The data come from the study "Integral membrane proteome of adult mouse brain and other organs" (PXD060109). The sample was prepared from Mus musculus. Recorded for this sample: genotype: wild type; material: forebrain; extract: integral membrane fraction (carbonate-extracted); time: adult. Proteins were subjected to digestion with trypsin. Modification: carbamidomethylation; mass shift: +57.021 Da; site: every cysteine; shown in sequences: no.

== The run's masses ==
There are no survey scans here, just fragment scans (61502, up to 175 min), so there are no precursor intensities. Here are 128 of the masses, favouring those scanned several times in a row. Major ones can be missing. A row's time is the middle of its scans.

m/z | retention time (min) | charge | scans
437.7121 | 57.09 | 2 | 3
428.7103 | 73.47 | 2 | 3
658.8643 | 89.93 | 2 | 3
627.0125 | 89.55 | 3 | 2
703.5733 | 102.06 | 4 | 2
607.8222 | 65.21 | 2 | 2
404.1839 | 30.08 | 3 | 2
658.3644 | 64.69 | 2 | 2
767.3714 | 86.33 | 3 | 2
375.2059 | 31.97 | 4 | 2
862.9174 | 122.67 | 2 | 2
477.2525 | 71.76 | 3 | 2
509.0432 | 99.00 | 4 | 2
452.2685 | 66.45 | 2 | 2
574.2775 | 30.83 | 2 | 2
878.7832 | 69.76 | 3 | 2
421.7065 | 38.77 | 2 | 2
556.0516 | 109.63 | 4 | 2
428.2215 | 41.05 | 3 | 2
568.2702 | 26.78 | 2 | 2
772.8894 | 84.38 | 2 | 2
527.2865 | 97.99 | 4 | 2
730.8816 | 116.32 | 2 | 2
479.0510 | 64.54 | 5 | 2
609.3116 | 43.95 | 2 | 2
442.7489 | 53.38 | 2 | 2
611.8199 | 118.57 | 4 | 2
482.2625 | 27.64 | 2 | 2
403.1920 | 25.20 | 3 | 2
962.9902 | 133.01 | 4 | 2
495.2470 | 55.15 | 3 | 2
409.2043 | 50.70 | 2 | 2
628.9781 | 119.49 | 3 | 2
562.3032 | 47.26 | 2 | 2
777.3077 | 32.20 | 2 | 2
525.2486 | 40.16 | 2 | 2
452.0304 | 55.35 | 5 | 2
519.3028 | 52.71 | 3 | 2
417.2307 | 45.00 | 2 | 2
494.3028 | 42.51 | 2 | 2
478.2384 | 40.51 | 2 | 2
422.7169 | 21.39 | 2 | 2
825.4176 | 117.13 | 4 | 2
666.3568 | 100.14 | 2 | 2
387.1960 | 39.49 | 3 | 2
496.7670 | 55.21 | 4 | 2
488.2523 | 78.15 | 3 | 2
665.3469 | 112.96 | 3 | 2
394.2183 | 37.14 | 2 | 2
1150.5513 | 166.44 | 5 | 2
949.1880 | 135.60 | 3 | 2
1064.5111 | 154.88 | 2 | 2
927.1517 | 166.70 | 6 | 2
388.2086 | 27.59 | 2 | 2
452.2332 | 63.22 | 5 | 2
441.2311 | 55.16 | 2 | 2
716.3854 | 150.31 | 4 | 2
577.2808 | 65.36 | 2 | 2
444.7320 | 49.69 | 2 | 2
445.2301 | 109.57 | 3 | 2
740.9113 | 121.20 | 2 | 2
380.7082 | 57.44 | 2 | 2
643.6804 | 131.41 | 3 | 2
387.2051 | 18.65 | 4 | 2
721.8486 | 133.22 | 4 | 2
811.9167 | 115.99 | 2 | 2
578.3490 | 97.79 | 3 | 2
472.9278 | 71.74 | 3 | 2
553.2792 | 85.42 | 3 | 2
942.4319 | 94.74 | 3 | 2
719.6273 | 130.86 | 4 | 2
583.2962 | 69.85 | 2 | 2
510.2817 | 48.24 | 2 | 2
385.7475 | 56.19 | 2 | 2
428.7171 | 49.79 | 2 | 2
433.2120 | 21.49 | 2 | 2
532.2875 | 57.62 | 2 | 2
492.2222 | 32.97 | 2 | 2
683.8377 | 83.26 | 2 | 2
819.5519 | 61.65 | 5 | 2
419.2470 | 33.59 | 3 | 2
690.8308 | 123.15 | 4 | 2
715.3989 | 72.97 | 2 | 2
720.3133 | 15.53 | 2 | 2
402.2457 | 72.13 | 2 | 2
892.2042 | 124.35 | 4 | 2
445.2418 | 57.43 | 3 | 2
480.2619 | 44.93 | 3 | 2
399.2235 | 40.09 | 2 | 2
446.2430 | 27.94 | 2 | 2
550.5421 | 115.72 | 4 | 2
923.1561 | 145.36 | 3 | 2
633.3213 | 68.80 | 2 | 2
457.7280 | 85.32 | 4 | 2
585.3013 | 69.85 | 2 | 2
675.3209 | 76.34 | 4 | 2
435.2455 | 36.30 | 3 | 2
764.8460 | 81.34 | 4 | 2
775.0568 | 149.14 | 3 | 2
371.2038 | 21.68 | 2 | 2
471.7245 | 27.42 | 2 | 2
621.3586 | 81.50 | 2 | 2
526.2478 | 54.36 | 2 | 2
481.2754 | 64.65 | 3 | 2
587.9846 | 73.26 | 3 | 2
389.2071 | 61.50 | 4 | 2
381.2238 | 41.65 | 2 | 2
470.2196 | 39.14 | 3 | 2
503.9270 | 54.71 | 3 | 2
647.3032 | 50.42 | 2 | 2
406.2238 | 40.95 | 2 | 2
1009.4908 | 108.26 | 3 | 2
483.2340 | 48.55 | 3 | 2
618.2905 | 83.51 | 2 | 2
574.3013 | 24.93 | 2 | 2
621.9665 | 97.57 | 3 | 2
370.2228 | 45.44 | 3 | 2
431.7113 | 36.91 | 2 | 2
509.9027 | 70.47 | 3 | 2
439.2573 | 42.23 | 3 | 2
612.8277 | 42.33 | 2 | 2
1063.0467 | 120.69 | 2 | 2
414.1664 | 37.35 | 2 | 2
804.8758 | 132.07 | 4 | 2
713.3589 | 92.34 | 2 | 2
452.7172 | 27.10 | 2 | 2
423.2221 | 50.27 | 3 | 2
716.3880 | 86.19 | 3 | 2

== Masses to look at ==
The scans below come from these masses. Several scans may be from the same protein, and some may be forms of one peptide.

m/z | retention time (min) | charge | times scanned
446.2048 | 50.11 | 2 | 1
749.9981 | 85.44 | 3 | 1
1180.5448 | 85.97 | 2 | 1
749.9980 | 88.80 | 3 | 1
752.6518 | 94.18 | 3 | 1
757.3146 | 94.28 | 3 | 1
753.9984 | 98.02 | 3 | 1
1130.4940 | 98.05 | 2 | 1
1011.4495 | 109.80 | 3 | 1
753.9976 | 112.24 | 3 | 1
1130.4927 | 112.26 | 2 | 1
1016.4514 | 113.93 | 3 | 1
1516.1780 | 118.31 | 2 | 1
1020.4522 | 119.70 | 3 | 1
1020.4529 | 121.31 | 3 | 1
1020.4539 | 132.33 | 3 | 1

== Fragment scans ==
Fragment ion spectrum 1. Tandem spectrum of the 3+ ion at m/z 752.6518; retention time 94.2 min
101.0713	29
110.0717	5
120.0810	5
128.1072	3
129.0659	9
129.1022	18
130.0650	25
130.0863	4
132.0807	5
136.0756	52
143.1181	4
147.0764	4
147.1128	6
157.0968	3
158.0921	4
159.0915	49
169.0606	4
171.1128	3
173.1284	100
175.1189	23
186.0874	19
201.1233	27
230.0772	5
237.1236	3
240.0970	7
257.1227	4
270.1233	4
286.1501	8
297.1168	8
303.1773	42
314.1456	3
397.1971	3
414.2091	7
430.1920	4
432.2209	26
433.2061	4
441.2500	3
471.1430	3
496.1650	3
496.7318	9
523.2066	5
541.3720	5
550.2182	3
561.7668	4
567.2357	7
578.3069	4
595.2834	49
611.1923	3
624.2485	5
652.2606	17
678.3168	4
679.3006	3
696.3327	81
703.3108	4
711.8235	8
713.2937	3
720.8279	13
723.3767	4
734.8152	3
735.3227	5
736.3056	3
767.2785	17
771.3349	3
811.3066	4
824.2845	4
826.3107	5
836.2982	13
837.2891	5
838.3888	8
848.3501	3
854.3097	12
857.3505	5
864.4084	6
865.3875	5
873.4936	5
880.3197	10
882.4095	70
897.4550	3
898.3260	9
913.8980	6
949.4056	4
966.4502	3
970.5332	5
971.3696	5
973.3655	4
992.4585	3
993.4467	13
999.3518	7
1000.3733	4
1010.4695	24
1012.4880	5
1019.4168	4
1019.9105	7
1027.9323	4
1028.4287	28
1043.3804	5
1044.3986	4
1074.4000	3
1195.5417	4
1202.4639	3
Labelled peaks:
  101.0713 immonium Q
  136.0756 immonium Y
  158.0921 y1-NH3
  159.0915 immonium W
  173.1284 a2
  175.1189 y1
  186.0874 int. GQ
  201.1233 b2
  230.0772 int. ND
  257.1227 int. QQ
  286.1501 y2-NH3
  303.1773 y2
  314.1456 int. GQQ
  414.2091 y3-H2O
  430.1920 b4
  432.2209 y3
  496.7318 y7-H2O(2+)
  595.2834 y4
  678.3168 y5-H2O
  679.3006 y5-NH3
  696.3327 y5
  811.3066 b7
  857.3505 y13(2+)
  864.4084 y6-H2O
  865.3875 y6-NH3
  880.3197 b8-H2O
  882.4095 y6
  898.3260 b8
  992.4585 y7-H2O
  993.4467 y7-NH3
  1010.4695 y7
  1019.4168 y16-H2O(2+)
  1019.9105 y16-NH3(2+)
  1028.4287 y16(2+)
  1043.3804 b9-H2O
  1195.5417 y9
Peptide matches:
1. TVNDLEDSYGQQWTYEQR + an aluminium ion in place of three protons (+23.958 Da) (site open)	strong
From: Sodium/potassium-transporting ATPase subunit alpha-3 (Atp1a3, Q6PIC6)

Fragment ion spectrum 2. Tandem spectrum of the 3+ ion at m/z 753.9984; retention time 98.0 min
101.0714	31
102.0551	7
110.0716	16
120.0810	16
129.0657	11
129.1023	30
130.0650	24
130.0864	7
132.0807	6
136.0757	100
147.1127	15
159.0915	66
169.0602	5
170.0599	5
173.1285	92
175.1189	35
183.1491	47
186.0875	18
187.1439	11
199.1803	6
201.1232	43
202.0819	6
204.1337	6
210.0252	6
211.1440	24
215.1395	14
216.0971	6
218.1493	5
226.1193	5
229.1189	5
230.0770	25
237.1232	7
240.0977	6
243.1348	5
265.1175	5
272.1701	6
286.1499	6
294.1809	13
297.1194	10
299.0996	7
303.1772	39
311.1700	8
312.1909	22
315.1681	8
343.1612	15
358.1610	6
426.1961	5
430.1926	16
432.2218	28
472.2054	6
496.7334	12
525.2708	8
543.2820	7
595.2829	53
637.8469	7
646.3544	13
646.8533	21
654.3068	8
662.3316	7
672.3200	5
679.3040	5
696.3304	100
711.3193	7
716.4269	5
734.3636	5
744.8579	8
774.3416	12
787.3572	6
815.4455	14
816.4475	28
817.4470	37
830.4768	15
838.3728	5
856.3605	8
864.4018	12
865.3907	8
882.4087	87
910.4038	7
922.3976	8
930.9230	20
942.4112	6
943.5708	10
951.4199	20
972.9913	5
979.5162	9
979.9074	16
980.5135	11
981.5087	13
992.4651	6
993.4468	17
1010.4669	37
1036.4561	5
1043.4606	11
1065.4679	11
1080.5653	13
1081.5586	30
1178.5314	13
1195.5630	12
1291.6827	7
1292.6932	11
Labelled peaks: -
Peptide matches: unassigned

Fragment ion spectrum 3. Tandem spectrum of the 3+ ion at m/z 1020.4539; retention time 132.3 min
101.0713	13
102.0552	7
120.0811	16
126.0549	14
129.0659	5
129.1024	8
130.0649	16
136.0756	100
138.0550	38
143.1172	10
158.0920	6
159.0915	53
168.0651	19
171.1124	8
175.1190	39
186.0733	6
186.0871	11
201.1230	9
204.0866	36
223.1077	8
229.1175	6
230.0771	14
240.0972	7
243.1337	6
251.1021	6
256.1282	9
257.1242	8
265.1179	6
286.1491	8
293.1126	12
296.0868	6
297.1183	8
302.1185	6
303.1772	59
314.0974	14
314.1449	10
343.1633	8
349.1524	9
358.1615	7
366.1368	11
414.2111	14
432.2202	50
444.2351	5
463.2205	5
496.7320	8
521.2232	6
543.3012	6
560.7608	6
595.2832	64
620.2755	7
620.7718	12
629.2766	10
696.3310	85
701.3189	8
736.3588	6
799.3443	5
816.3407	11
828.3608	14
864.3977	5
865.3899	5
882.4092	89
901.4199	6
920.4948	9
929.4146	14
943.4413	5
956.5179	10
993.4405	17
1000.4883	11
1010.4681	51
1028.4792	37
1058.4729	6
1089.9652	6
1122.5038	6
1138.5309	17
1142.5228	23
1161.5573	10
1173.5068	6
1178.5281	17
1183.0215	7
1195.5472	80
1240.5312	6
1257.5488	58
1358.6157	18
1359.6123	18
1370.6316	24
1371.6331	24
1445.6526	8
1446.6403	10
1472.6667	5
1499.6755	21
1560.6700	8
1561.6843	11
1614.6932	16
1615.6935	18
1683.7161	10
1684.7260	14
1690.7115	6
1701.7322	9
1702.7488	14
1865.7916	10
Compared with scan 1, this peptide measures about 803.41 Da heavier. Shared peaks include that scan's y1, y2, y3, y4, y5, y6, y7 and y9. Moved by the same mass: that scan's b7 to 1614.6932 (b13 here), b8 to 1701.7322 (b14 here).
Labelled peaks:
  101.0713 immonium Q
  102.0552 immonium E
  136.0756 immonium Y
  158.0920 y1-NH3
  159.0915 immonium W
  175.1190 y1
  186.0871 int. GQ
  201.1230 int. TV
  223.1077 int. SY-CO
  229.1175 int. DL
  230.0771 int. ND
  243.1337 int. LE
  251.1021 int. SY
  256.1282 b2
  257.1242 int. QQ
  265.1179 int. TY
  286.1491 y2-NH3
  293.1126 int. YE
  303.1772 y2
  314.1449 int. GQQ
  343.1633 int. NDL
  349.1524 int. YGQ
  358.1615 int. DLE
  414.2111 a3
  432.2202 y3
  496.7320 y7-H2O(2+)
  560.7608 y8-H2O(2+)
  595.2832 y4
  620.2755 b10-H2O(2+)
  629.2766 b10(2+)
  696.3310 y5
  799.3443 b13-NH3(2+)
  828.3608 b6
  864.3977 y6-H2O
  865.3899 y6-NH3
  882.4092 y6
  901.4199 a7
  929.4146 b7
  993.4405 y7-NH3
  1000.4883 a8
  1010.4681 y7
  1028.4792 b8
  1138.5309 y8
  1142.5228 b9
  1173.5068 b19-H2O(2+)
  1178.5281 y9-NH3
  1195.5472 y9
  1240.5312 b10-NH3
  1257.5488 b10
  1358.6157 y10
  1359.6123 y10 M+1
  1370.6316 b11
  1371.6331 b11 M+1
  1445.6526 y11
  1499.6755 b12
  1560.6700 y12
  1561.6843 y12 M+1
  1614.6932 b13
  1615.6935 b13 M+1
  1683.7161 b14-H2O
  1684.7260 b14-H2O M+1
  1701.7322 b14
  1702.7488 b14 M+1
Peptide matches:
1. [+27.9949]-LNWDDRTVNDLEDSYGQQWTYEQR	moderate
From: Sodium/potassium-transporting ATPase subunit alpha-3 (Atp1a3, Q6PIC6), if the peptide is right

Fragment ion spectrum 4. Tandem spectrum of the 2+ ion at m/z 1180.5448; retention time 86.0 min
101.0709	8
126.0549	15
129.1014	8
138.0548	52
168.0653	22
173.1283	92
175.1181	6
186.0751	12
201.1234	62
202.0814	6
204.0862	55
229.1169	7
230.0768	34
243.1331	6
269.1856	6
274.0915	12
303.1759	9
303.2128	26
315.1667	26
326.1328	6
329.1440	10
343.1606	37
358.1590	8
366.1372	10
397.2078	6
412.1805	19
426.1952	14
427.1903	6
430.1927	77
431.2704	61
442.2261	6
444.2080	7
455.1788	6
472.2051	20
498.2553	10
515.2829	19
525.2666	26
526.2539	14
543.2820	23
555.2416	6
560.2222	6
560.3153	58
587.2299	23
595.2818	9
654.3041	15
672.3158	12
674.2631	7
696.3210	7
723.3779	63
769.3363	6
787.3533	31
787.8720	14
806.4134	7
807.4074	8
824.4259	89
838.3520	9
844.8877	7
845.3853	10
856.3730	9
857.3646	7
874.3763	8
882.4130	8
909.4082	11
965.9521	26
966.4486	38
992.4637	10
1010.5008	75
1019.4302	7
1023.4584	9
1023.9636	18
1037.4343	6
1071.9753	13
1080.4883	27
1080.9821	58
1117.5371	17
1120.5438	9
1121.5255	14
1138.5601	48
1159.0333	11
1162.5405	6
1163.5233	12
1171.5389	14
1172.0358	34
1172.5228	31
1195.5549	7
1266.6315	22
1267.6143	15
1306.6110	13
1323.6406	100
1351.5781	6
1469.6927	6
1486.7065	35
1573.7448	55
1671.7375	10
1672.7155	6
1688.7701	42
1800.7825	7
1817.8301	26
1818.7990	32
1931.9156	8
Against scan 1, this peptide measures about 104.14 Da heavier. The peaks in common include that scan's b2 and b4. Moved by the same mass, divided by the ion's charge: scan 1's y13(2+) to 909.4082 (y14(2+) here), y16(2+) to 1080.4883 (y17(2+) here).
Labelled peaks:
  101.0709 immonium Q
  129.1014 y1-H2O
  173.1283 a2
  201.1234 b2
  202.0814 int. ND-CO
  229.1169 int. DL
  230.0768 int. ND
  243.1331 int. LE
  303.2128 y2
  315.1667 b3
  329.1440 int. VND
  343.1606 int. NDL
  358.1590 int. DLE
  412.1805 b4-H2O
  430.1927 b4
  431.2704 y3
  442.2261 int. VNDL
  472.2051 int. NDLE
  515.2829 a5
  525.2666 b5-H2O
  526.2539 b5-NH3
  543.2820 b5
  560.3153 y4
  654.3041 b6-H2O
  672.3158 b6
  723.3779 y5
  769.3363 b7-H2O
  787.3533 b7
  806.4134 y6-H2O
  807.4074 y6-NH3
  824.4259 y6
  844.8877 y13(2+)
  845.3853 y13(2+) M+1
  856.3730 b8-H2O
  857.3646 b8-NH3
  874.3763 b8
  909.4082 y14(2+)
  965.9521 y15(2+)
  966.4486 y15(2+) M+1
  1010.5008 y7
  1019.4302 b9-H2O
  1023.4584 y16(2+)
  1023.9636 y16(2+) M+1
  1037.4343 b9
  1071.9753 y17-NH3(2+)
  1080.4883 y17(2+)
  1080.9821 y17(2+) M+1
  1120.5438 y8-H2O
  1121.5255 y8-NH3
  1138.5601 y8
  1171.5389 precursor-H2O(2+)
  1172.0358 precursor-NH3(2+)
  1266.6315 y9
  1306.6110 y10-NH3
  1323.6406 y10
  1469.6927 y11-NH3
  1486.7065 y11
  1573.7448 y12
  1671.7375 y13-NH3
  1688.7701 y13
  1800.7825 b15
  1817.8301 y14
Peptide matches:
1. TVNDLEDSYGQQWTYEQRK	very strong
From: Sodium/potassium-transporting ATPase subunit alpha-3 (Atp1a3, Q6PIC6)

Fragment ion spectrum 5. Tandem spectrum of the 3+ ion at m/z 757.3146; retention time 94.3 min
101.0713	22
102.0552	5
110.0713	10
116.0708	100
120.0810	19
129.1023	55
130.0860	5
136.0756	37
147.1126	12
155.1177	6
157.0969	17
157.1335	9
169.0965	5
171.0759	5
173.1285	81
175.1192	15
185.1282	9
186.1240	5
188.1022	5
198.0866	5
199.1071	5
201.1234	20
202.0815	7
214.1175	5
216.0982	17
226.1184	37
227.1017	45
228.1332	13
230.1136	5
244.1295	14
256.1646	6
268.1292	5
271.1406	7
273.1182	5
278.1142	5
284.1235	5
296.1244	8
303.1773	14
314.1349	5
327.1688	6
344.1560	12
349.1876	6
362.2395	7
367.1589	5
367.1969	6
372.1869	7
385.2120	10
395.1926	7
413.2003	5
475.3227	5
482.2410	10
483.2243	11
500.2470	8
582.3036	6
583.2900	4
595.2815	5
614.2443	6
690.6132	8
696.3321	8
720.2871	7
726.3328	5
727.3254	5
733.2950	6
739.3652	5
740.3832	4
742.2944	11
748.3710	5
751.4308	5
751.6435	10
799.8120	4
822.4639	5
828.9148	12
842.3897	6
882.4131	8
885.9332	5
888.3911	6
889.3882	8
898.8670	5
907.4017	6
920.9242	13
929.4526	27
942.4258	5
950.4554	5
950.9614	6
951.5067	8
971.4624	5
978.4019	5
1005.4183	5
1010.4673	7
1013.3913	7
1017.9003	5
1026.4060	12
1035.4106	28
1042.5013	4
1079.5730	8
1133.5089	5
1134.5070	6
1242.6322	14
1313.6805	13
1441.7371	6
Compared with scan 1, this peptide measures about 13.99 Da heavier. Recurring here: scan 1's b2, y1, y2, y4, y5, y6 and y7. Shifted by that mass, divided by the ion's charge: scan 1's y16(2+) to 1035.4106.
Labelled peaks:
  101.0713 immonium Q
  102.0552 immonium E
  136.0756 immonium Y
  173.1285 a2
  175.1192 y1
  201.1234 b2
  303.1773 y2
  595.2815 y4
  690.6132 y16(3+)
  696.3321 y5
  751.6435 precursor-NH3(3+)
  799.8120 y12(2+)
  882.4131 y6
  1010.4673 y7
  1026.4060 y16-H2O(2+)
  1035.4106 y16(2+)
Peptide matches:
1. TVNDLEDSYGQQWTYEQR with a calcium ion in place of two protons (+37.947 Da) (unlocalised)	moderate
From: Sodium/potassium-transporting ATPase subunit alpha-3 (Atp1a3, Q6PIC6), if the peptide is right

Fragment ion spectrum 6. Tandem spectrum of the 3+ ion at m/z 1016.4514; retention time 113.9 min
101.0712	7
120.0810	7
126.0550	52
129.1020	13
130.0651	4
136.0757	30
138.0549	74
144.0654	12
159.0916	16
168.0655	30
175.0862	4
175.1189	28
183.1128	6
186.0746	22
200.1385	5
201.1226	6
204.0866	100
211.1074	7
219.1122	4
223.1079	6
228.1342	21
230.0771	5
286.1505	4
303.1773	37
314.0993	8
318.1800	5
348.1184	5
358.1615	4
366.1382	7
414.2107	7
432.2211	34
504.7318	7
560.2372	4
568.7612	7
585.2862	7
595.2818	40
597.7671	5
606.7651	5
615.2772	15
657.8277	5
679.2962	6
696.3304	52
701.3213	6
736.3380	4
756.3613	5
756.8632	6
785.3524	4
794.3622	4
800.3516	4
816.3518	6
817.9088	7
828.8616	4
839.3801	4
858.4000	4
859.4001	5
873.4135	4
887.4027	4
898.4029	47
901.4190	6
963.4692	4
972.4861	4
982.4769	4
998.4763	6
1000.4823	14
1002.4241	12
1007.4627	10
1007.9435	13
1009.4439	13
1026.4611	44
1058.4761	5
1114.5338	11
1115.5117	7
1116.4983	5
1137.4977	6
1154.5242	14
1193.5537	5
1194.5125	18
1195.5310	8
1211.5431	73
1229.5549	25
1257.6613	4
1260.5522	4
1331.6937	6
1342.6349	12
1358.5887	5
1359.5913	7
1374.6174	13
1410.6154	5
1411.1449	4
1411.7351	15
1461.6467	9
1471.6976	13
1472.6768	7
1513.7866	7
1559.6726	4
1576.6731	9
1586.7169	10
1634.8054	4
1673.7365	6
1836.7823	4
Relative to scan 1, the neutral mass is about 791.40 Da heavier. The peaks in common include scan 1's y1, y2, y3, y4 and y5.
Labelled peaks:
  101.0712 immonium Q
  136.0757 immonium Y
  159.0916 immonium W
  175.1189 y1
  183.1128 int. TV-H2O
  200.1385 a2
  201.1226 int. TV
  211.1074 b2-NH3
  228.1342 b2
  230.0771 int. ND
  286.1505 y2-NH3
  303.1773 y2
  358.1615 int. DLE
  414.2107 b3
  432.2211 y3
  504.7318 y7-H2O(2+)
  568.7612 y8-H2O(2+)
  595.2818 y4
  597.7671 y9-NH3(2+)
  606.7651 b10-NH3(2+)
  615.2772 b10(2+)
  679.2962 y5-NH3
  696.3304 y5
  736.3380 b12(2+)
  785.3524 b13-NH3(2+)
  828.8616 b14-NH3(2+)
  898.4029 y6
  901.4190 b7
  972.4861 a8
  982.4769 b8-H2O
  1000.4823 b8
  1002.4241 b17-H2O(2+)
  1009.4439 y7-NH3
  1026.4611 y7
  1114.5338 b9
  1137.4977 y8-NH3
  1154.5242 y8
  1194.5125 y9-NH3
  1211.5431 y9
  1229.5549 b10
  1342.6349 b11
  1374.6174 y10
  1410.6154 y22(2+)
  1461.6467 y11
  1471.6976 b12
  1576.6731 y12
  1586.7169 b13
  1673.7365 b14
  1836.7823 b15
Peptide matches:
1. LNWDDRTVNDLEDSYGQQW[+15.9949]TYEQR	strong
From: Sodium/potassium-transporting ATPase subunit alpha-3 (Atp1a3, Q6PIC6)

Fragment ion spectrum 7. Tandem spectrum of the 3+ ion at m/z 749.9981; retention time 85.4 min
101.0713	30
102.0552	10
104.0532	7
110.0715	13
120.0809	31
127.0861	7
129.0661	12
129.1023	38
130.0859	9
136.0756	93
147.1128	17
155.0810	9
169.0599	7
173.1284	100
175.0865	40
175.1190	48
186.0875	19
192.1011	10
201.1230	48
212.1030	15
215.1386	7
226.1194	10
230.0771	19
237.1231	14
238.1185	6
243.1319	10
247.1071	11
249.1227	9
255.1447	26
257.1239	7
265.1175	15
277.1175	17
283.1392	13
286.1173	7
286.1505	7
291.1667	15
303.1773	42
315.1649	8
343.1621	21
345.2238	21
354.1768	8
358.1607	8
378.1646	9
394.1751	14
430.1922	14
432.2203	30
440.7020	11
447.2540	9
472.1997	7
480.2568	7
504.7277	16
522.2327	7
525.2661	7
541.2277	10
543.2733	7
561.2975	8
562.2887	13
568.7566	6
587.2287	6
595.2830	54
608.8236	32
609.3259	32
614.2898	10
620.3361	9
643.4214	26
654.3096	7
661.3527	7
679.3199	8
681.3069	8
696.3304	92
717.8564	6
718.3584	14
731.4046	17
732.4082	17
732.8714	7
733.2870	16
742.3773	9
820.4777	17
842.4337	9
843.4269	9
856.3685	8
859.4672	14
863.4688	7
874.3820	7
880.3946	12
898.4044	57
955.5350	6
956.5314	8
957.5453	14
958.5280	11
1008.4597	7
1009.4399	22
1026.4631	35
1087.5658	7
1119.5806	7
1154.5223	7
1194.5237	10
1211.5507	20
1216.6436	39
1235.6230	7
Against scan 6, this peptide measures about 799.36 Da lighter. Shared peaks include that scan's y2, y3, y4, y5, y6, y7, y8 and y9. Shifted by that mass: that scan's b8 to 201.1230 (b2 here), b9 to 315.1649 (b3 here), b10 to 430.1922 (b4 here), b11 to 543.2733 (b5 here), b14 to 874.3820 (b8 here).
Labelled peaks:
  101.0713 immonium Q
  102.0552 immonium E
  136.0756 immonium Y
  173.1284 a2
  175.1190 y1
  186.0875 int. GQ
  201.1230 b2
  215.1386 int. LE-CO
  230.0771 int. ND
  237.1231 int. TY-CO
  243.1319 int. LE
  247.1071 int. TY-H2O
  257.1239 int. QQ
  265.1175 int. TY
  286.1505 y2-NH3
  303.1773 y2
  315.1649 b3
  343.1621 int. NDL
  358.1607 int. DLE
  430.1922 b4
  432.2203 y3
  440.7020 y6-H2O(2+)
  472.1997 int. NDLE
  504.7277 y7-H2O(2+)
  525.2661 b5-H2O
  543.2733 b5
  568.7566 y8-H2O(2+)
  595.2830 y4
  654.3096 b6-H2O
  696.3304 y5
  856.3685 b8-H2O
  874.3820 b8
  880.3946 y6-H2O
  898.4044 y6
  1008.4597 y7-H2O
  1009.4399 y7-NH3
  1026.4631 y7
  1154.5223 y8
  1194.5237 y9-NH3
  1211.5507 y9
Peptide matches:
1. TVNDLEDSYGQQW[+15.9949]TYEQR	strong
From: Sodium/potassium-transporting ATPase subunit alpha-3 (Atp1a3, Q6PIC6)

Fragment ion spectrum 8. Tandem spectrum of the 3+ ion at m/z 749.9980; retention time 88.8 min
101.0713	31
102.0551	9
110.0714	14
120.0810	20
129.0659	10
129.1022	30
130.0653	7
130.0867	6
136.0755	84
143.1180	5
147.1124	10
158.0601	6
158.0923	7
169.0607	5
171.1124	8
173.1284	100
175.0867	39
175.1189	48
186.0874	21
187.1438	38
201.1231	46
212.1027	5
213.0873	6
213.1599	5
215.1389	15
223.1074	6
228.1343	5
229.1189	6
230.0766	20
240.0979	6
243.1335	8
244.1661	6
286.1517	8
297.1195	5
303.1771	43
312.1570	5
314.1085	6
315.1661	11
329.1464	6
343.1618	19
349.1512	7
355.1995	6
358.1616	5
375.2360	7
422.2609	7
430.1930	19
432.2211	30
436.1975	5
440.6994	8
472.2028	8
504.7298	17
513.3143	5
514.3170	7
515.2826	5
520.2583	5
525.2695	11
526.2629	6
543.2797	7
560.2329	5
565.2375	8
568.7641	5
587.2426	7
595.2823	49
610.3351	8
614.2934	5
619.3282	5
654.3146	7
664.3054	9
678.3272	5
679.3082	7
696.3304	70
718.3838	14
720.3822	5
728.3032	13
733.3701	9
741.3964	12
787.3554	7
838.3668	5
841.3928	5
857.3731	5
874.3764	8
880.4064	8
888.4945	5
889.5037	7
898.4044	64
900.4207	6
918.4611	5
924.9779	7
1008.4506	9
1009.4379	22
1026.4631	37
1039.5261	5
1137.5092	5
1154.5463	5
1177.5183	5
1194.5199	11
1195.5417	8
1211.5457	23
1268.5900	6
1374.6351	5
Same precursor as scan 7, but 3 min later. Recurring here: that scan's y1, y2, y3, y4, y5, y6, y7 and y9.
Labelled peaks:
  101.0713 immonium Q
  102.0551 immonium E
  136.0755 immonium Y
  158.0923 y1-NH3
  173.1284 a2
  175.1189 y1
  186.0874 int. GQ
  201.1231 b2
  215.1389 int. LE-CO
  229.1189 int. DL
  230.0766 int. ND
  243.1335 int. LE
  286.1517 y2-NH3
  303.1771 y2
  315.1661 b3
  329.1464 int. VND
  343.1618 int. NDL
  349.1512 int. YGQ
  358.1616 int. DLE
  430.1930 b4
  432.2211 y3
  440.6994 y6-H2O(2+)
  472.2028 int. NDLE
  504.7298 y7-H2O(2+)
  515.2826 a5
  525.2695 b5-H2O
  543.2797 b5
  568.7641 y8-H2O(2+)
  595.2823 y4
  654.3146 b6-H2O
  679.3082 y5-NH3
  696.3304 y5
  874.3764 b8
  898.4044 y6
  1008.4506 y7-H2O
  1009.4379 y7-NH3
  1026.4631 y7
  1194.5199 y9-NH3
  1211.5457 y9
Peptide matches:
1. TVNDLEDSYGQQW[+15.9949]TYEQR	strong
From: Sodium/potassium-transporting ATPase subunit alpha-3 (Atp1a3, Q6PIC6)

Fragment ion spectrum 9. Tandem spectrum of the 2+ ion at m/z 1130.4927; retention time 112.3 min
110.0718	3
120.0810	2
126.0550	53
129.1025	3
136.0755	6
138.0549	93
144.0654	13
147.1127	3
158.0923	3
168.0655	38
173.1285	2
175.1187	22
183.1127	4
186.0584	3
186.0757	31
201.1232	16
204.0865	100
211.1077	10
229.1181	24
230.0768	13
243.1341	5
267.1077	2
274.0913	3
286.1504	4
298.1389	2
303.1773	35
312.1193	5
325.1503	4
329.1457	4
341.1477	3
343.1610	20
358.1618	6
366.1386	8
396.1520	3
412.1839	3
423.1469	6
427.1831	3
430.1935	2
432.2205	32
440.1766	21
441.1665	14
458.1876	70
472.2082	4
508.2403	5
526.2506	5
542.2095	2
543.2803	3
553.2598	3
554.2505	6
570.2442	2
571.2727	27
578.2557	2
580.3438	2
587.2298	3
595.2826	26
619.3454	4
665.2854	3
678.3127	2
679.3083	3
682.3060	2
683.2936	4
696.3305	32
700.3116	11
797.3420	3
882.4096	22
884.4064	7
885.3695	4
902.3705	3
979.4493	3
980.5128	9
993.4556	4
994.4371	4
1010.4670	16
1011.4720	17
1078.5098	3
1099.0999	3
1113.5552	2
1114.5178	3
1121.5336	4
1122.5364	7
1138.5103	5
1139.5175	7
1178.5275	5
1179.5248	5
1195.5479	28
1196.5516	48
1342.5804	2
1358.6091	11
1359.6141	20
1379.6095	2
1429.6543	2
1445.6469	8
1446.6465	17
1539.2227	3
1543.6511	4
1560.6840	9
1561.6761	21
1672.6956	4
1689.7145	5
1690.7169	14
Against scan 1, this peptide measures about 4.04 Da heavier. Recurring here: scan 1's y1, y2, y3, y4, y5, y6, y7 and y9. Moved by the same mass: scan 1's b8 to 902.3705.
Labelled peaks:
  136.0755 immonium Y
  158.0923 y1-NH3
  175.1187 y1
  201.1232 a2
  211.1077 b2-H2O
  229.1181 b2
  230.0768 int. ND
  243.1341 int. LE
  286.1504 y2-NH3
  303.1773 y2
  325.1503 b3-H2O
  329.1457 int. VND
  343.1610 b3
  358.1618 int. DLE
  430.1935 a4
  432.2205 y3
  440.1766 b4-H2O
  458.1876 b4
  543.2803 a5
  553.2598 b5-H2O
  554.2505 b5-NH3
  571.2727 b5
  578.2557 y4-NH3
  595.2826 y4
  679.3083 y5-NH3
  682.3060 b6-H2O
  683.2936 b6-NH3
  696.3305 y5
  700.3116 b6
  882.4096 y6
  902.3705 b8
  1010.4670 y7
  1011.4720 y7 M+1
  1178.5275 y9-NH3
  1179.5248 y9-NH3 M+1
  1195.5479 y9
  1358.6091 y10
  1445.6469 y11
  1543.6511 y12-NH3
  1672.6956 y13-NH3
  1689.7145 y13
Peptide matches:
1. [+27.9949]-TVNDLEDSYGQQWTYEQR	weak
2. T[+27.9949]VNDLEDSYGQQWTYEQR	very weak
From: Sodium/potassium-transporting ATPase subunit alpha-3 (Atp1a3, Q6PIC6)

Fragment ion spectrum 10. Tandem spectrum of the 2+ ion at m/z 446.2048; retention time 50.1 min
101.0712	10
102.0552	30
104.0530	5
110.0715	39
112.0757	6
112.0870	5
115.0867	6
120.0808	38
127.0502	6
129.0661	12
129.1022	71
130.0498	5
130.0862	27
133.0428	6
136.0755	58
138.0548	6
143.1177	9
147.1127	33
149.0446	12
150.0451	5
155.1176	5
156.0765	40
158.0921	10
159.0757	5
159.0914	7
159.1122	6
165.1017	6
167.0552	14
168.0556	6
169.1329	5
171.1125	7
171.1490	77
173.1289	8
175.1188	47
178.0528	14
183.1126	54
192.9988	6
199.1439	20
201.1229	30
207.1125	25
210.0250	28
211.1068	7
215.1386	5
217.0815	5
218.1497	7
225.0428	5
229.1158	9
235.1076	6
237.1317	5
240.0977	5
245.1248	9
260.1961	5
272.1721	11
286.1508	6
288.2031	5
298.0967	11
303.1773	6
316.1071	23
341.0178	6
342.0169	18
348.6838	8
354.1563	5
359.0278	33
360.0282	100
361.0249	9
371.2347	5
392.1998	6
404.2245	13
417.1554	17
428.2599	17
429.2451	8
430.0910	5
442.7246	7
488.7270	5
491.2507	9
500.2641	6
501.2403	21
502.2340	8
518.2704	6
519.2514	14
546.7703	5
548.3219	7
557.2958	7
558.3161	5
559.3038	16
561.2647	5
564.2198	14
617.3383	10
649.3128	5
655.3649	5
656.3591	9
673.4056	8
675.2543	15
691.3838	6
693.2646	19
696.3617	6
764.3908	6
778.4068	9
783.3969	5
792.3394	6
Labelled peaks:
  102.0552 immonium E
  110.0715 immonium H
  120.0808 immonium F
  133.0428 immonium C(cam)
  156.0765 y1
  171.1490 a2
  199.1439 b2
  298.0967 y2-H2O
  316.1071 y2
  417.1554 y3
  564.2198 y4
  675.2543 y5-H2O
  693.2646 y5
  792.3394 y6
Peptide matches:
1. VVEFTCH	strong
From: Sodium/potassium-transporting ATPase subunit alpha-3 (Atp1a3, Q6PIC6) (or a close relative)

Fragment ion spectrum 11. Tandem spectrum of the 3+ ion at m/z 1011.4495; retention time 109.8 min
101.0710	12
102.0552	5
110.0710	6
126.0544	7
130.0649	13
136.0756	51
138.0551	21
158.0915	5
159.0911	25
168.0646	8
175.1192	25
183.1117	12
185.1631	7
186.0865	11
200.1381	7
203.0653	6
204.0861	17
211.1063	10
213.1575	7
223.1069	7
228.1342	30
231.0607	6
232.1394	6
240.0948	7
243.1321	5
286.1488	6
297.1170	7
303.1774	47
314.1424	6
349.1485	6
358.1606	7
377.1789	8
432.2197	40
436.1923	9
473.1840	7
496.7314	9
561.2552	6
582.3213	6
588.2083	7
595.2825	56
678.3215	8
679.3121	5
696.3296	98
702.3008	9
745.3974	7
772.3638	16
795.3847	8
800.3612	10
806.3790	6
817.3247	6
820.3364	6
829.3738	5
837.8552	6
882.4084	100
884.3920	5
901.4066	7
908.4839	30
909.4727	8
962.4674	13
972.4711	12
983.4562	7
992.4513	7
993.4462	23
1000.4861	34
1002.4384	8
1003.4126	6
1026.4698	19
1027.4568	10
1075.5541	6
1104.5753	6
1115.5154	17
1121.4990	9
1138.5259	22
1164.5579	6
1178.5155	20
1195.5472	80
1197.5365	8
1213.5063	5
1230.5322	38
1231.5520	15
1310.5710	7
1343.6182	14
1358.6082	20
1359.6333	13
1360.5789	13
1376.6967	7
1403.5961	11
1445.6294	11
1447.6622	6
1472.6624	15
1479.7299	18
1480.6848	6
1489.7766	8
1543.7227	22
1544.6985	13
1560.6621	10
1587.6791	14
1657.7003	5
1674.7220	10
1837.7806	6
Against scan 6, this peptide measures about 15.01 Da lighter. Recurring here: that scan's b2, b7, b8, y1, y2, y3, y4 and y5.
Labelled peaks:
  101.0710 immonium Q
  102.0552 immonium E
  136.0756 immonium Y
  158.0915 y1-NH3
  159.0911 immonium W
  175.1192 y1
  186.0865 int. GQ
  200.1381 a2
  203.0653 int. DS
  211.1063 b2-NH3
  228.1342 b2
  231.0607 int. DD
  243.1321 int. LE
  286.1488 y2-NH3
  303.1774 y2
  314.1424 int. GQQ
  349.1485 int. YGQ
  358.1606 int. DLE
  432.2197 y3
  473.1840 int. N[+0.9840]DLE
  496.7314 y7-H2O(2+)
  561.2552 y8-NH3(2+)
  595.2825 y4
  678.3215 y5-H2O
  696.3296 y5
  800.3612 b6
  837.8552 b14(2+)
  882.4084 y6
  884.3920 b7-NH3
  901.4066 b7
  983.4562 b8-NH3
  992.4513 y7-H2O
  993.4462 y7-NH3
  1000.4861 b8
  1003.4126 b17-NH3(2+)
  1115.5154 b9
  1121.4990 y8-NH3
  1138.5259 y8
  1178.5155 y9-NH3
  1195.5472 y9
  1213.5063 b10-NH3
  1230.5322 b10
  1343.6182 b11
  1358.6082 y10
  1445.6294 y11
  1472.6624 b12
  1560.6621 y12
  1587.6791 b13
  1657.7003 b14-NH3
  1674.7220 b14
  1837.7806 b15
Peptide matches:
1. LNWDDRTVN[+0.9840]DLEDSYGQQWTYEQR	very strong
From: Sodium/potassium-transporting ATPase subunit alpha-3 (Atp1a3, Q6PIC6)

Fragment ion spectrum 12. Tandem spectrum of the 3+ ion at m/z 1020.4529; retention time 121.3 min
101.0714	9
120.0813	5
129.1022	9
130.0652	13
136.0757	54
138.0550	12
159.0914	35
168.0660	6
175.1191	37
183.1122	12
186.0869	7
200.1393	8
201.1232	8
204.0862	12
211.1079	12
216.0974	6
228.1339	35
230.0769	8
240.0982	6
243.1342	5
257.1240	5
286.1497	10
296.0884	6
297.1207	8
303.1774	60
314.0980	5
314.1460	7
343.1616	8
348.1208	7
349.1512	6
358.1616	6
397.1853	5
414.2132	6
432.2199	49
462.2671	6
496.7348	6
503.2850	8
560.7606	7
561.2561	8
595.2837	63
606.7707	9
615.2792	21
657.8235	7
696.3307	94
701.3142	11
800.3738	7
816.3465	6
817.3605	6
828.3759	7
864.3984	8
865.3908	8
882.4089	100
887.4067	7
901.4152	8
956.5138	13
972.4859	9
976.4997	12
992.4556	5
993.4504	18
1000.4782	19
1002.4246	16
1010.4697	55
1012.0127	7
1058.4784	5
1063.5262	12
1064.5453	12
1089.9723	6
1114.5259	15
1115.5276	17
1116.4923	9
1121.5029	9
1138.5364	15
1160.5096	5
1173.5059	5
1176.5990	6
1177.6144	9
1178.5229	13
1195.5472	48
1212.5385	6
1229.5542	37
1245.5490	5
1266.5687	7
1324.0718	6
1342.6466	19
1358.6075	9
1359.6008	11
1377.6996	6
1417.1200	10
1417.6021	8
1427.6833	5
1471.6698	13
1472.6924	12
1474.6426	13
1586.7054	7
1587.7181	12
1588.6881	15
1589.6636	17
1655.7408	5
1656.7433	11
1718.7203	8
Compared with scan 6, this peptide measures about 12.00 Da heavier. Shared peaks include that scan's b11, b12, b13, y1, y2, y3, y4 and y5.
Labelled peaks:
  101.0714 immonium Q
  136.0757 immonium Y
  159.0914 immonium W
  175.1191 y1
  183.1122 int. TV-H2O
  186.0869 int. GQ
  200.1393 a2
  201.1232 int. TV
  211.1079 b2-NH3
  228.1339 b2
  230.0769 int. ND
  243.1342 int. LE
  257.1240 int. QQ
  286.1497 y2-NH3
  303.1774 y2
  314.1460 int. GQQ
  343.1616 int. NDL
  349.1512 int. YGQ
  358.1616 int. DLE
  397.1853 b3-NH3
  414.2132 b3
  432.2199 y3
  496.7348 y7-H2O(2+)
  560.7606 y8-H2O(2+)
  561.2561 y8-NH3(2+)
  595.2837 y4
  606.7707 b10-NH3(2+)
  615.2792 b10(2+)
  696.3307 y5
  800.3738 b6
  864.3984 y6-H2O
  865.3908 y6-NH3
  882.4089 y6
  901.4152 b7
  972.4859 a8
  992.4556 y7-H2O
  993.4504 y7-NH3
  1000.4782 b8
  1010.4697 y7
  1114.5259 b9
  1115.5276 b9 M+1
  1121.5029 y8-NH3
  1138.5364 y8
  1173.5059 b19-H2O(2+)
  1178.5229 y9-NH3
  1195.5472 y9
  1229.5542 b10
  1342.6466 b11
  1358.6075 y10
  1359.6008 y10 M+1
  1471.6698 b12
  1586.7054 b13
  1587.7181 b13 M+1
Peptide matches:
1. LNWDDRTVNDLEDS[+27.9949]YGQQWTYEQR	strong
From: Sodium/potassium-transporting ATPase subunit alpha-3 (Atp1a3, Q6PIC6)

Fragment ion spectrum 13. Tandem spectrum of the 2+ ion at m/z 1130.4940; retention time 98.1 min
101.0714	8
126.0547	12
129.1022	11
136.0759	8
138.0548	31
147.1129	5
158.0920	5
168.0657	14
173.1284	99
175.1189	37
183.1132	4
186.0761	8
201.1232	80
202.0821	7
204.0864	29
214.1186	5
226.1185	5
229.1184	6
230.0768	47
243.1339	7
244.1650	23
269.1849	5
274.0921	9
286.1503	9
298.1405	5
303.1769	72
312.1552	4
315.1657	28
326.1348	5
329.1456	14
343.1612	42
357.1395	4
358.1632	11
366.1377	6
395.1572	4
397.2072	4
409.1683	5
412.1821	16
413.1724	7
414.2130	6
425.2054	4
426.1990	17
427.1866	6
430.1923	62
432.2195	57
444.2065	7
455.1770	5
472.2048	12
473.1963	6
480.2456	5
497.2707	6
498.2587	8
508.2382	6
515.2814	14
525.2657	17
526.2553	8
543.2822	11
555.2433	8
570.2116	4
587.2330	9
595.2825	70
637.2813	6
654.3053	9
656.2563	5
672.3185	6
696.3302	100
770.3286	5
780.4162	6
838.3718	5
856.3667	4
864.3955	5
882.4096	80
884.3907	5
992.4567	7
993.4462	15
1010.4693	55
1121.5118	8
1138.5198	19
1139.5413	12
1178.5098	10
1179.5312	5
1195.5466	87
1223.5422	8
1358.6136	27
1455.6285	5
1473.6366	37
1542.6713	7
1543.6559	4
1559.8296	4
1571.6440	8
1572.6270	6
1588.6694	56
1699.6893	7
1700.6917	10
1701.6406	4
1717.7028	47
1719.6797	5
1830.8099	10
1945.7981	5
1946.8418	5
Compared with scan 12, this peptide measures about 799.36 Da lighter. Recurring here: that scan's y3, y4, y5, y6, y7, y8, y9 and y10. Shifted by that mass: scan 12's b9 to 315.1657 (b3 here), b10 to 430.1923 (b4 here), b11 to 543.2822 (b5 here), b12 to 672.3185 (b6 here).
Labelled peaks:
  101.0714 immonium Q
  136.0759 immonium Y
  158.0920 y1-NH3
  173.1284 a2
  175.1189 y1
  183.1132 b2-H2O
  201.1232 b2
  202.0821 int. ND-CO
  214.1186 int. VN
  229.1184 int. DL
  230.0768 int. ND
  243.1339 int. LE
  286.1503 y2-NH3
  298.1405 b3-NH3
  303.1769 y2
  315.1657 b3
  329.1456 int. VND
  343.1612 int. NDL
  358.1632 int. DLE
  412.1821 b4-H2O
  414.2130 y3-H2O
  430.1923 b4
  432.2195 y3
  472.2048 int. NDLE
  515.2814 a5
  525.2657 b5-H2O
  526.2553 b5-NH3
  543.2822 b5
  595.2825 y4
  654.3053 b6-H2O
  672.3185 b6
  696.3302 y5
  864.3955 y6-H2O
  882.4096 y6
  992.4567 y7-H2O
  993.4462 y7-NH3
  1010.4693 y7
  1138.5198 y8
  1195.5466 y9
  1358.6136 y10
  1455.6285 y11-H2O
  1473.6366 y11
  1571.6440 y12-NH3
  1588.6694 y12
  1699.6893 y13-H2O
  1700.6917 y13-NH3
  1717.7028 y13
Peptide matches:
1. TVNDLEDS[+27.9949]YGQQWTYEQR	strong
From: Sodium/potassium-transporting ATPase subunit alpha-3 (Atp1a3, Q6PIC6)

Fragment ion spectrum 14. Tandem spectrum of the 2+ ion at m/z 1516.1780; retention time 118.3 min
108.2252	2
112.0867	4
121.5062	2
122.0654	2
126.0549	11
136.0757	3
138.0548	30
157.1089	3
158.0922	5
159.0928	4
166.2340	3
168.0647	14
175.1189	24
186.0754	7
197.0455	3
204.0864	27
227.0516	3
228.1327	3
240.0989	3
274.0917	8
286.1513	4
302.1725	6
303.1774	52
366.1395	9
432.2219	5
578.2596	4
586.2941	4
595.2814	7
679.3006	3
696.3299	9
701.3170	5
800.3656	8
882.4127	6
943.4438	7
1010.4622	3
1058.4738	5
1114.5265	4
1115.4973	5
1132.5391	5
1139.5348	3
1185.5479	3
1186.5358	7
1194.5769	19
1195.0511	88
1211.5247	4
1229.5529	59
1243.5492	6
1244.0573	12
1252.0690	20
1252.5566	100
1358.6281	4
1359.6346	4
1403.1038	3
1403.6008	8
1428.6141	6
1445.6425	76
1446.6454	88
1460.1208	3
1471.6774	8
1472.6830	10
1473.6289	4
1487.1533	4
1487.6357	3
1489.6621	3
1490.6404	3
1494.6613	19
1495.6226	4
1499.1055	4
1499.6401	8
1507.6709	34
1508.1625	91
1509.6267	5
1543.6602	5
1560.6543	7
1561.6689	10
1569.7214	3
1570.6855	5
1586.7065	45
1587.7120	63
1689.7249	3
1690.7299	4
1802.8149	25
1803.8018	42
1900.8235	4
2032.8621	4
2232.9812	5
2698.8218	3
Against scan 11, this peptide measures about 0.99 Da lighter. Recurring here: that scan's y2, y3, y4, y5, y6, y10, y11 and y12. Moved by the same mass: scan 11's b9 to 1114.5265, b10 to 1229.5529, b12 to 1471.6774, b13 to 1586.7065.
Labelled peaks:
  112.0867 immonium R-NH3
  136.0757 immonium Y
  157.1089 y1-H2O
  158.0922 y1-NH3
  159.0928 immonium W
  175.1189 y1
  228.1327 b2
  286.1513 y2-NH3
  303.1774 y2
  432.2219 y3
  578.2596 y4-NH3
  595.2814 y4
  679.3006 y5-NH3
  696.3299 y5
  800.3656 b6
  882.4127 y6
  1010.4622 y7
  1114.5265 b9
  1185.5479 y19-H2O(2+)
  1211.5247 b10-H2O
  1229.5529 b10
  1243.5492 y20-NH3(2+)
  1244.0573 y20-NH3(2+) M+1
  1252.0690 y20(2+)
  1358.6281 y10
  1359.6346 y10 M+1
  1428.6141 y11-NH3
  1445.6425 y11
  1446.6454 y11 M+1
  1471.6774 b12
  1472.6830 b12 M+1
  1507.6709 precursor-NH3(2+)
  1508.1625 precursor-NH3(2+) M+1
  1543.6602 y12-NH3
  1560.6543 y12
  1561.6689 y12 M+1
  1586.7065 b13
  1587.7120 b13 M+1
  1689.7249 y13
  1690.7299 y13 M+1
  1802.8149 y14
  1900.8235 y15-NH3
Peptide matches:
1. LNWDDRTVNDLEDSYGQQWTYEQR	very strong
From: Sodium/potassium-transporting ATPase subunit alpha-3 (Atp1a3, Q6PIC6)

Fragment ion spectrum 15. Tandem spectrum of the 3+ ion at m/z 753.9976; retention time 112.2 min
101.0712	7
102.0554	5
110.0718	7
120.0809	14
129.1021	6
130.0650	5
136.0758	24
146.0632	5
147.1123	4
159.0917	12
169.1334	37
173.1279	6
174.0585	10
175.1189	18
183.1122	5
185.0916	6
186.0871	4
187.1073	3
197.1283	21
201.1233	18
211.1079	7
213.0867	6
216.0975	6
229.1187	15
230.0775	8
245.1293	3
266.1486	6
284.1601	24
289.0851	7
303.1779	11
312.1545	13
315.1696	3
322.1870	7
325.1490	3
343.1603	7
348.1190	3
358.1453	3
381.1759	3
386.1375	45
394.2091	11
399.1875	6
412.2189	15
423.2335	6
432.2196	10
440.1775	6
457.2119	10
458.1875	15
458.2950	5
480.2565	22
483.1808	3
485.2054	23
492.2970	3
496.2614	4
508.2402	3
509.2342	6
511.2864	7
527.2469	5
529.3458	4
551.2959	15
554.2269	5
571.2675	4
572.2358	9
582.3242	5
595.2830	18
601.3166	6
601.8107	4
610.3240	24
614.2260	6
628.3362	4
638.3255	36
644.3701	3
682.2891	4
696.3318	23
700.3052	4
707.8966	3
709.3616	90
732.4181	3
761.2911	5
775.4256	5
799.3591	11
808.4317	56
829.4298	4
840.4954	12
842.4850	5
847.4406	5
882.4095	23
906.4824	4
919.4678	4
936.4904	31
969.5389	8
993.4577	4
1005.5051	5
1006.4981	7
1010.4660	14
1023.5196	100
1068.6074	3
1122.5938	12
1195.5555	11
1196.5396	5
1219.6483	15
Same neutral mass as scan 13, in a different charge state, but 14 min later. A modification may sit on another residue here, which would move the fragments between the two sites. Shared peaks include that scan's y1, y2, y3, y4, y5, y6, y7 and y9.
Labelled peaks:
  101.0712 immonium Q
  102.0554 a1
  136.0758 immonium Y
  159.0917 immonium W
  175.1189 y1
  201.1233 a2
  211.1079 b2-H2O
  229.1187 b2
  303.1779 y2
  315.1696 a3
  325.1490 b3-H2O
  343.1603 b3
  432.2196 y3
  440.1775 b4-H2O
  458.1875 b4
  571.2675 b5
  595.2830 y4
  696.3318 y5
  700.3052 b6
  882.4095 y6
  1010.4660 y7
  1195.5555 y9
Peptide matches:
1. [+27.9949]-TVNDLEDSYGQQWTYEQR	moderate
2. T[+27.9949]VNDLEDSYGQQWTYEQR	very weak
From: Sodium/potassium-transporting ATPase subunit alpha-3 (Atp1a3, Q6PIC6)

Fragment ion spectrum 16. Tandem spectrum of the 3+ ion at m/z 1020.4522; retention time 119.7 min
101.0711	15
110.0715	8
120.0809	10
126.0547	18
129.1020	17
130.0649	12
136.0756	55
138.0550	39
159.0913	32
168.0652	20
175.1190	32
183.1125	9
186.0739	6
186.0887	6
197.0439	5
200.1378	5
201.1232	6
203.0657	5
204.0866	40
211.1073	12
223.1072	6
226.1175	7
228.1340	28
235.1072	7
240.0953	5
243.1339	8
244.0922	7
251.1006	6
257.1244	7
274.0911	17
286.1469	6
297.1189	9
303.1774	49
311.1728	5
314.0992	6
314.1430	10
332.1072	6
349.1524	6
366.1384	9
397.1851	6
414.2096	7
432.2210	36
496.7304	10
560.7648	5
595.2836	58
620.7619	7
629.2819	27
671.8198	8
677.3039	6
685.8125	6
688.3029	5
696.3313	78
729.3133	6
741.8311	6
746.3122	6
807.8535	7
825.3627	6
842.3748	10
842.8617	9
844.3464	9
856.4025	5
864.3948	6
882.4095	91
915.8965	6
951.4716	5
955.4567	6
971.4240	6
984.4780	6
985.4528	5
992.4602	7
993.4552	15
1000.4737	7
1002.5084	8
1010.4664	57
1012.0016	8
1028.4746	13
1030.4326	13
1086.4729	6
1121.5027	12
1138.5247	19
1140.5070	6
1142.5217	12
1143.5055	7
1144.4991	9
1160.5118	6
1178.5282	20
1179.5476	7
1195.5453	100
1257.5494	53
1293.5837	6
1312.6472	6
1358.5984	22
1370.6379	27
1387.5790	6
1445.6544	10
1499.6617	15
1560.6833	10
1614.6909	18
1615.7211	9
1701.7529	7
The same precursor as scan 12, but 2 min earlier. A modification may sit on another residue here, which would move the fragments between the two sites. Recurring here: scan 12's y3, y4, y5, y6, y7, y8, y9 and y10.
Labelled peaks:
  101.0711 immonium Q
  136.0756 immonium Y
  159.0913 immonium W
  175.1190 y1
  186.0887 int. GQ
  200.1378 a2
  203.0657 int. DS
  211.1073 b2-NH3
  223.1072 int. SY-CO
  228.1340 b2
  243.1339 int. LE
  251.1006 int. SY
  257.1244 int. QQ
  286.1469 y2-NH3
  303.1774 y2
  314.0992 int. EDS-H2O
  314.1430 int. GQQ
  332.1072 int. EDS
  349.1524 int. YGQ
  397.1851 b3-NH3
  414.2096 b3
  432.2210 y3
  496.7304 y7-H2O(2+)
  560.7648 y8-H2O(2+)
  595.2836 y4
  620.7619 b10-NH3(2+)
  629.2819 b10(2+)
  677.3039 b11-NH3(2+)
  685.8125 b11(2+)
  696.3313 y5
  741.8311 b12-NH3(2+)
  807.8535 b13(2+)
  842.3748 b14-H2O(2+)
  842.8617 b14-NH3(2+)
  864.3948 y6-H2O
  882.4095 y6
  992.4602 y7-H2O
  993.4552 y7-NH3
  1010.4664 y7
  1028.4746 b8
  1121.5027 y8-NH3
  1138.5247 y8
  1142.5217 b9
  1178.5282 y9-NH3
  1195.5453 y9
  1257.5494 b10
  1358.5984 y10
  1370.6379 b11
  1445.6544 y11
  1499.6617 b12
  1560.6833 y12
  1614.6909 b13
  1701.7529 b14
Peptide matches:
1. LNWDDRT[+27.9949]VNDLEDSYGQQWTYEQR	moderate
From: Sodium/potassium-transporting ATPase subunit alpha-3 (Atp1a3, Q6PIC6), if the peptide is right

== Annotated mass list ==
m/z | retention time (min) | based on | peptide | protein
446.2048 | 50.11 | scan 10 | VVEFTCH | Atp1a3 (or a close relative)
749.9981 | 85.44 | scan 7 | TVNDLEDSYGQQW[+15.9949]TYEQR | Atp1a3
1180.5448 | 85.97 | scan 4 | TVNDLEDSYGQQWTYEQRK | Atp1a3
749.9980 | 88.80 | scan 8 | TVNDLEDSYGQQW[+15.9949]TYEQR | Atp1a3
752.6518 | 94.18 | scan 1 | TVNDLEDSYGQQWTYEQR + an aluminium ion in place of three protons (+23.958 Da) (site open) | Atp1a3
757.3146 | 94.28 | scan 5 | TVNDLEDSYGQQWTYEQR with a calcium ion in place of two protons (+37.947 Da); the site is not settled (uncertain) | Atp1a3, if the peptide is right
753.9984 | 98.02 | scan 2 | unknown | -
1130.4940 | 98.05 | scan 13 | TVNDLEDS[+27.9949]YGQQWTYEQR | Atp1a3
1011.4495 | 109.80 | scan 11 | LNWDDRTVN[+0.9840]DLEDSYGQQWTYEQR | Atp1a3
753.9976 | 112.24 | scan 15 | [+27.9949]-TVNDLEDSYGQQWTYEQR (site uncertain) | Atp1a3
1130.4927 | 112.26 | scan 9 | [+27.9949]-TVNDLEDSYGQQWTYEQR (site uncertain) | Atp1a3
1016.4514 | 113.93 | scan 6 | LNWDDRTVNDLEDSYGQQW[+15.9949]TYEQR | Atp1a3
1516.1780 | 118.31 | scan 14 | LNWDDRTVNDLEDSYGQQWTYEQR | Atp1a3
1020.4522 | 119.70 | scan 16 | LNWDDRT[+27.9949]VNDLEDSYGQQWTYEQR (uncertain) | Atp1a3, if the peptide is right
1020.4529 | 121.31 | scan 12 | LNWDDRTVNDLEDS[+27.9949]YGQQWTYEQR | Atp1a3
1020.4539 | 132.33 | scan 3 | [+27.9949]-LNWDDRTVNDLEDSYGQQWTYEQR (uncertain) | Atp1a3, if the peptide is right

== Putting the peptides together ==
- Scans 1, 4, 6, 7, 8, 9, 10, 11, 12, 13, 14 and 15: 4 peptides of Sodium/potassium-transporting ATPase subunit alpha-3 (Atp1a3, Q6PIC6). These scans cover residues 878-909 of its 1013 residues. 1 of the peptides could also come from a close relative. Scans 3, 5 and 16 may belong here too.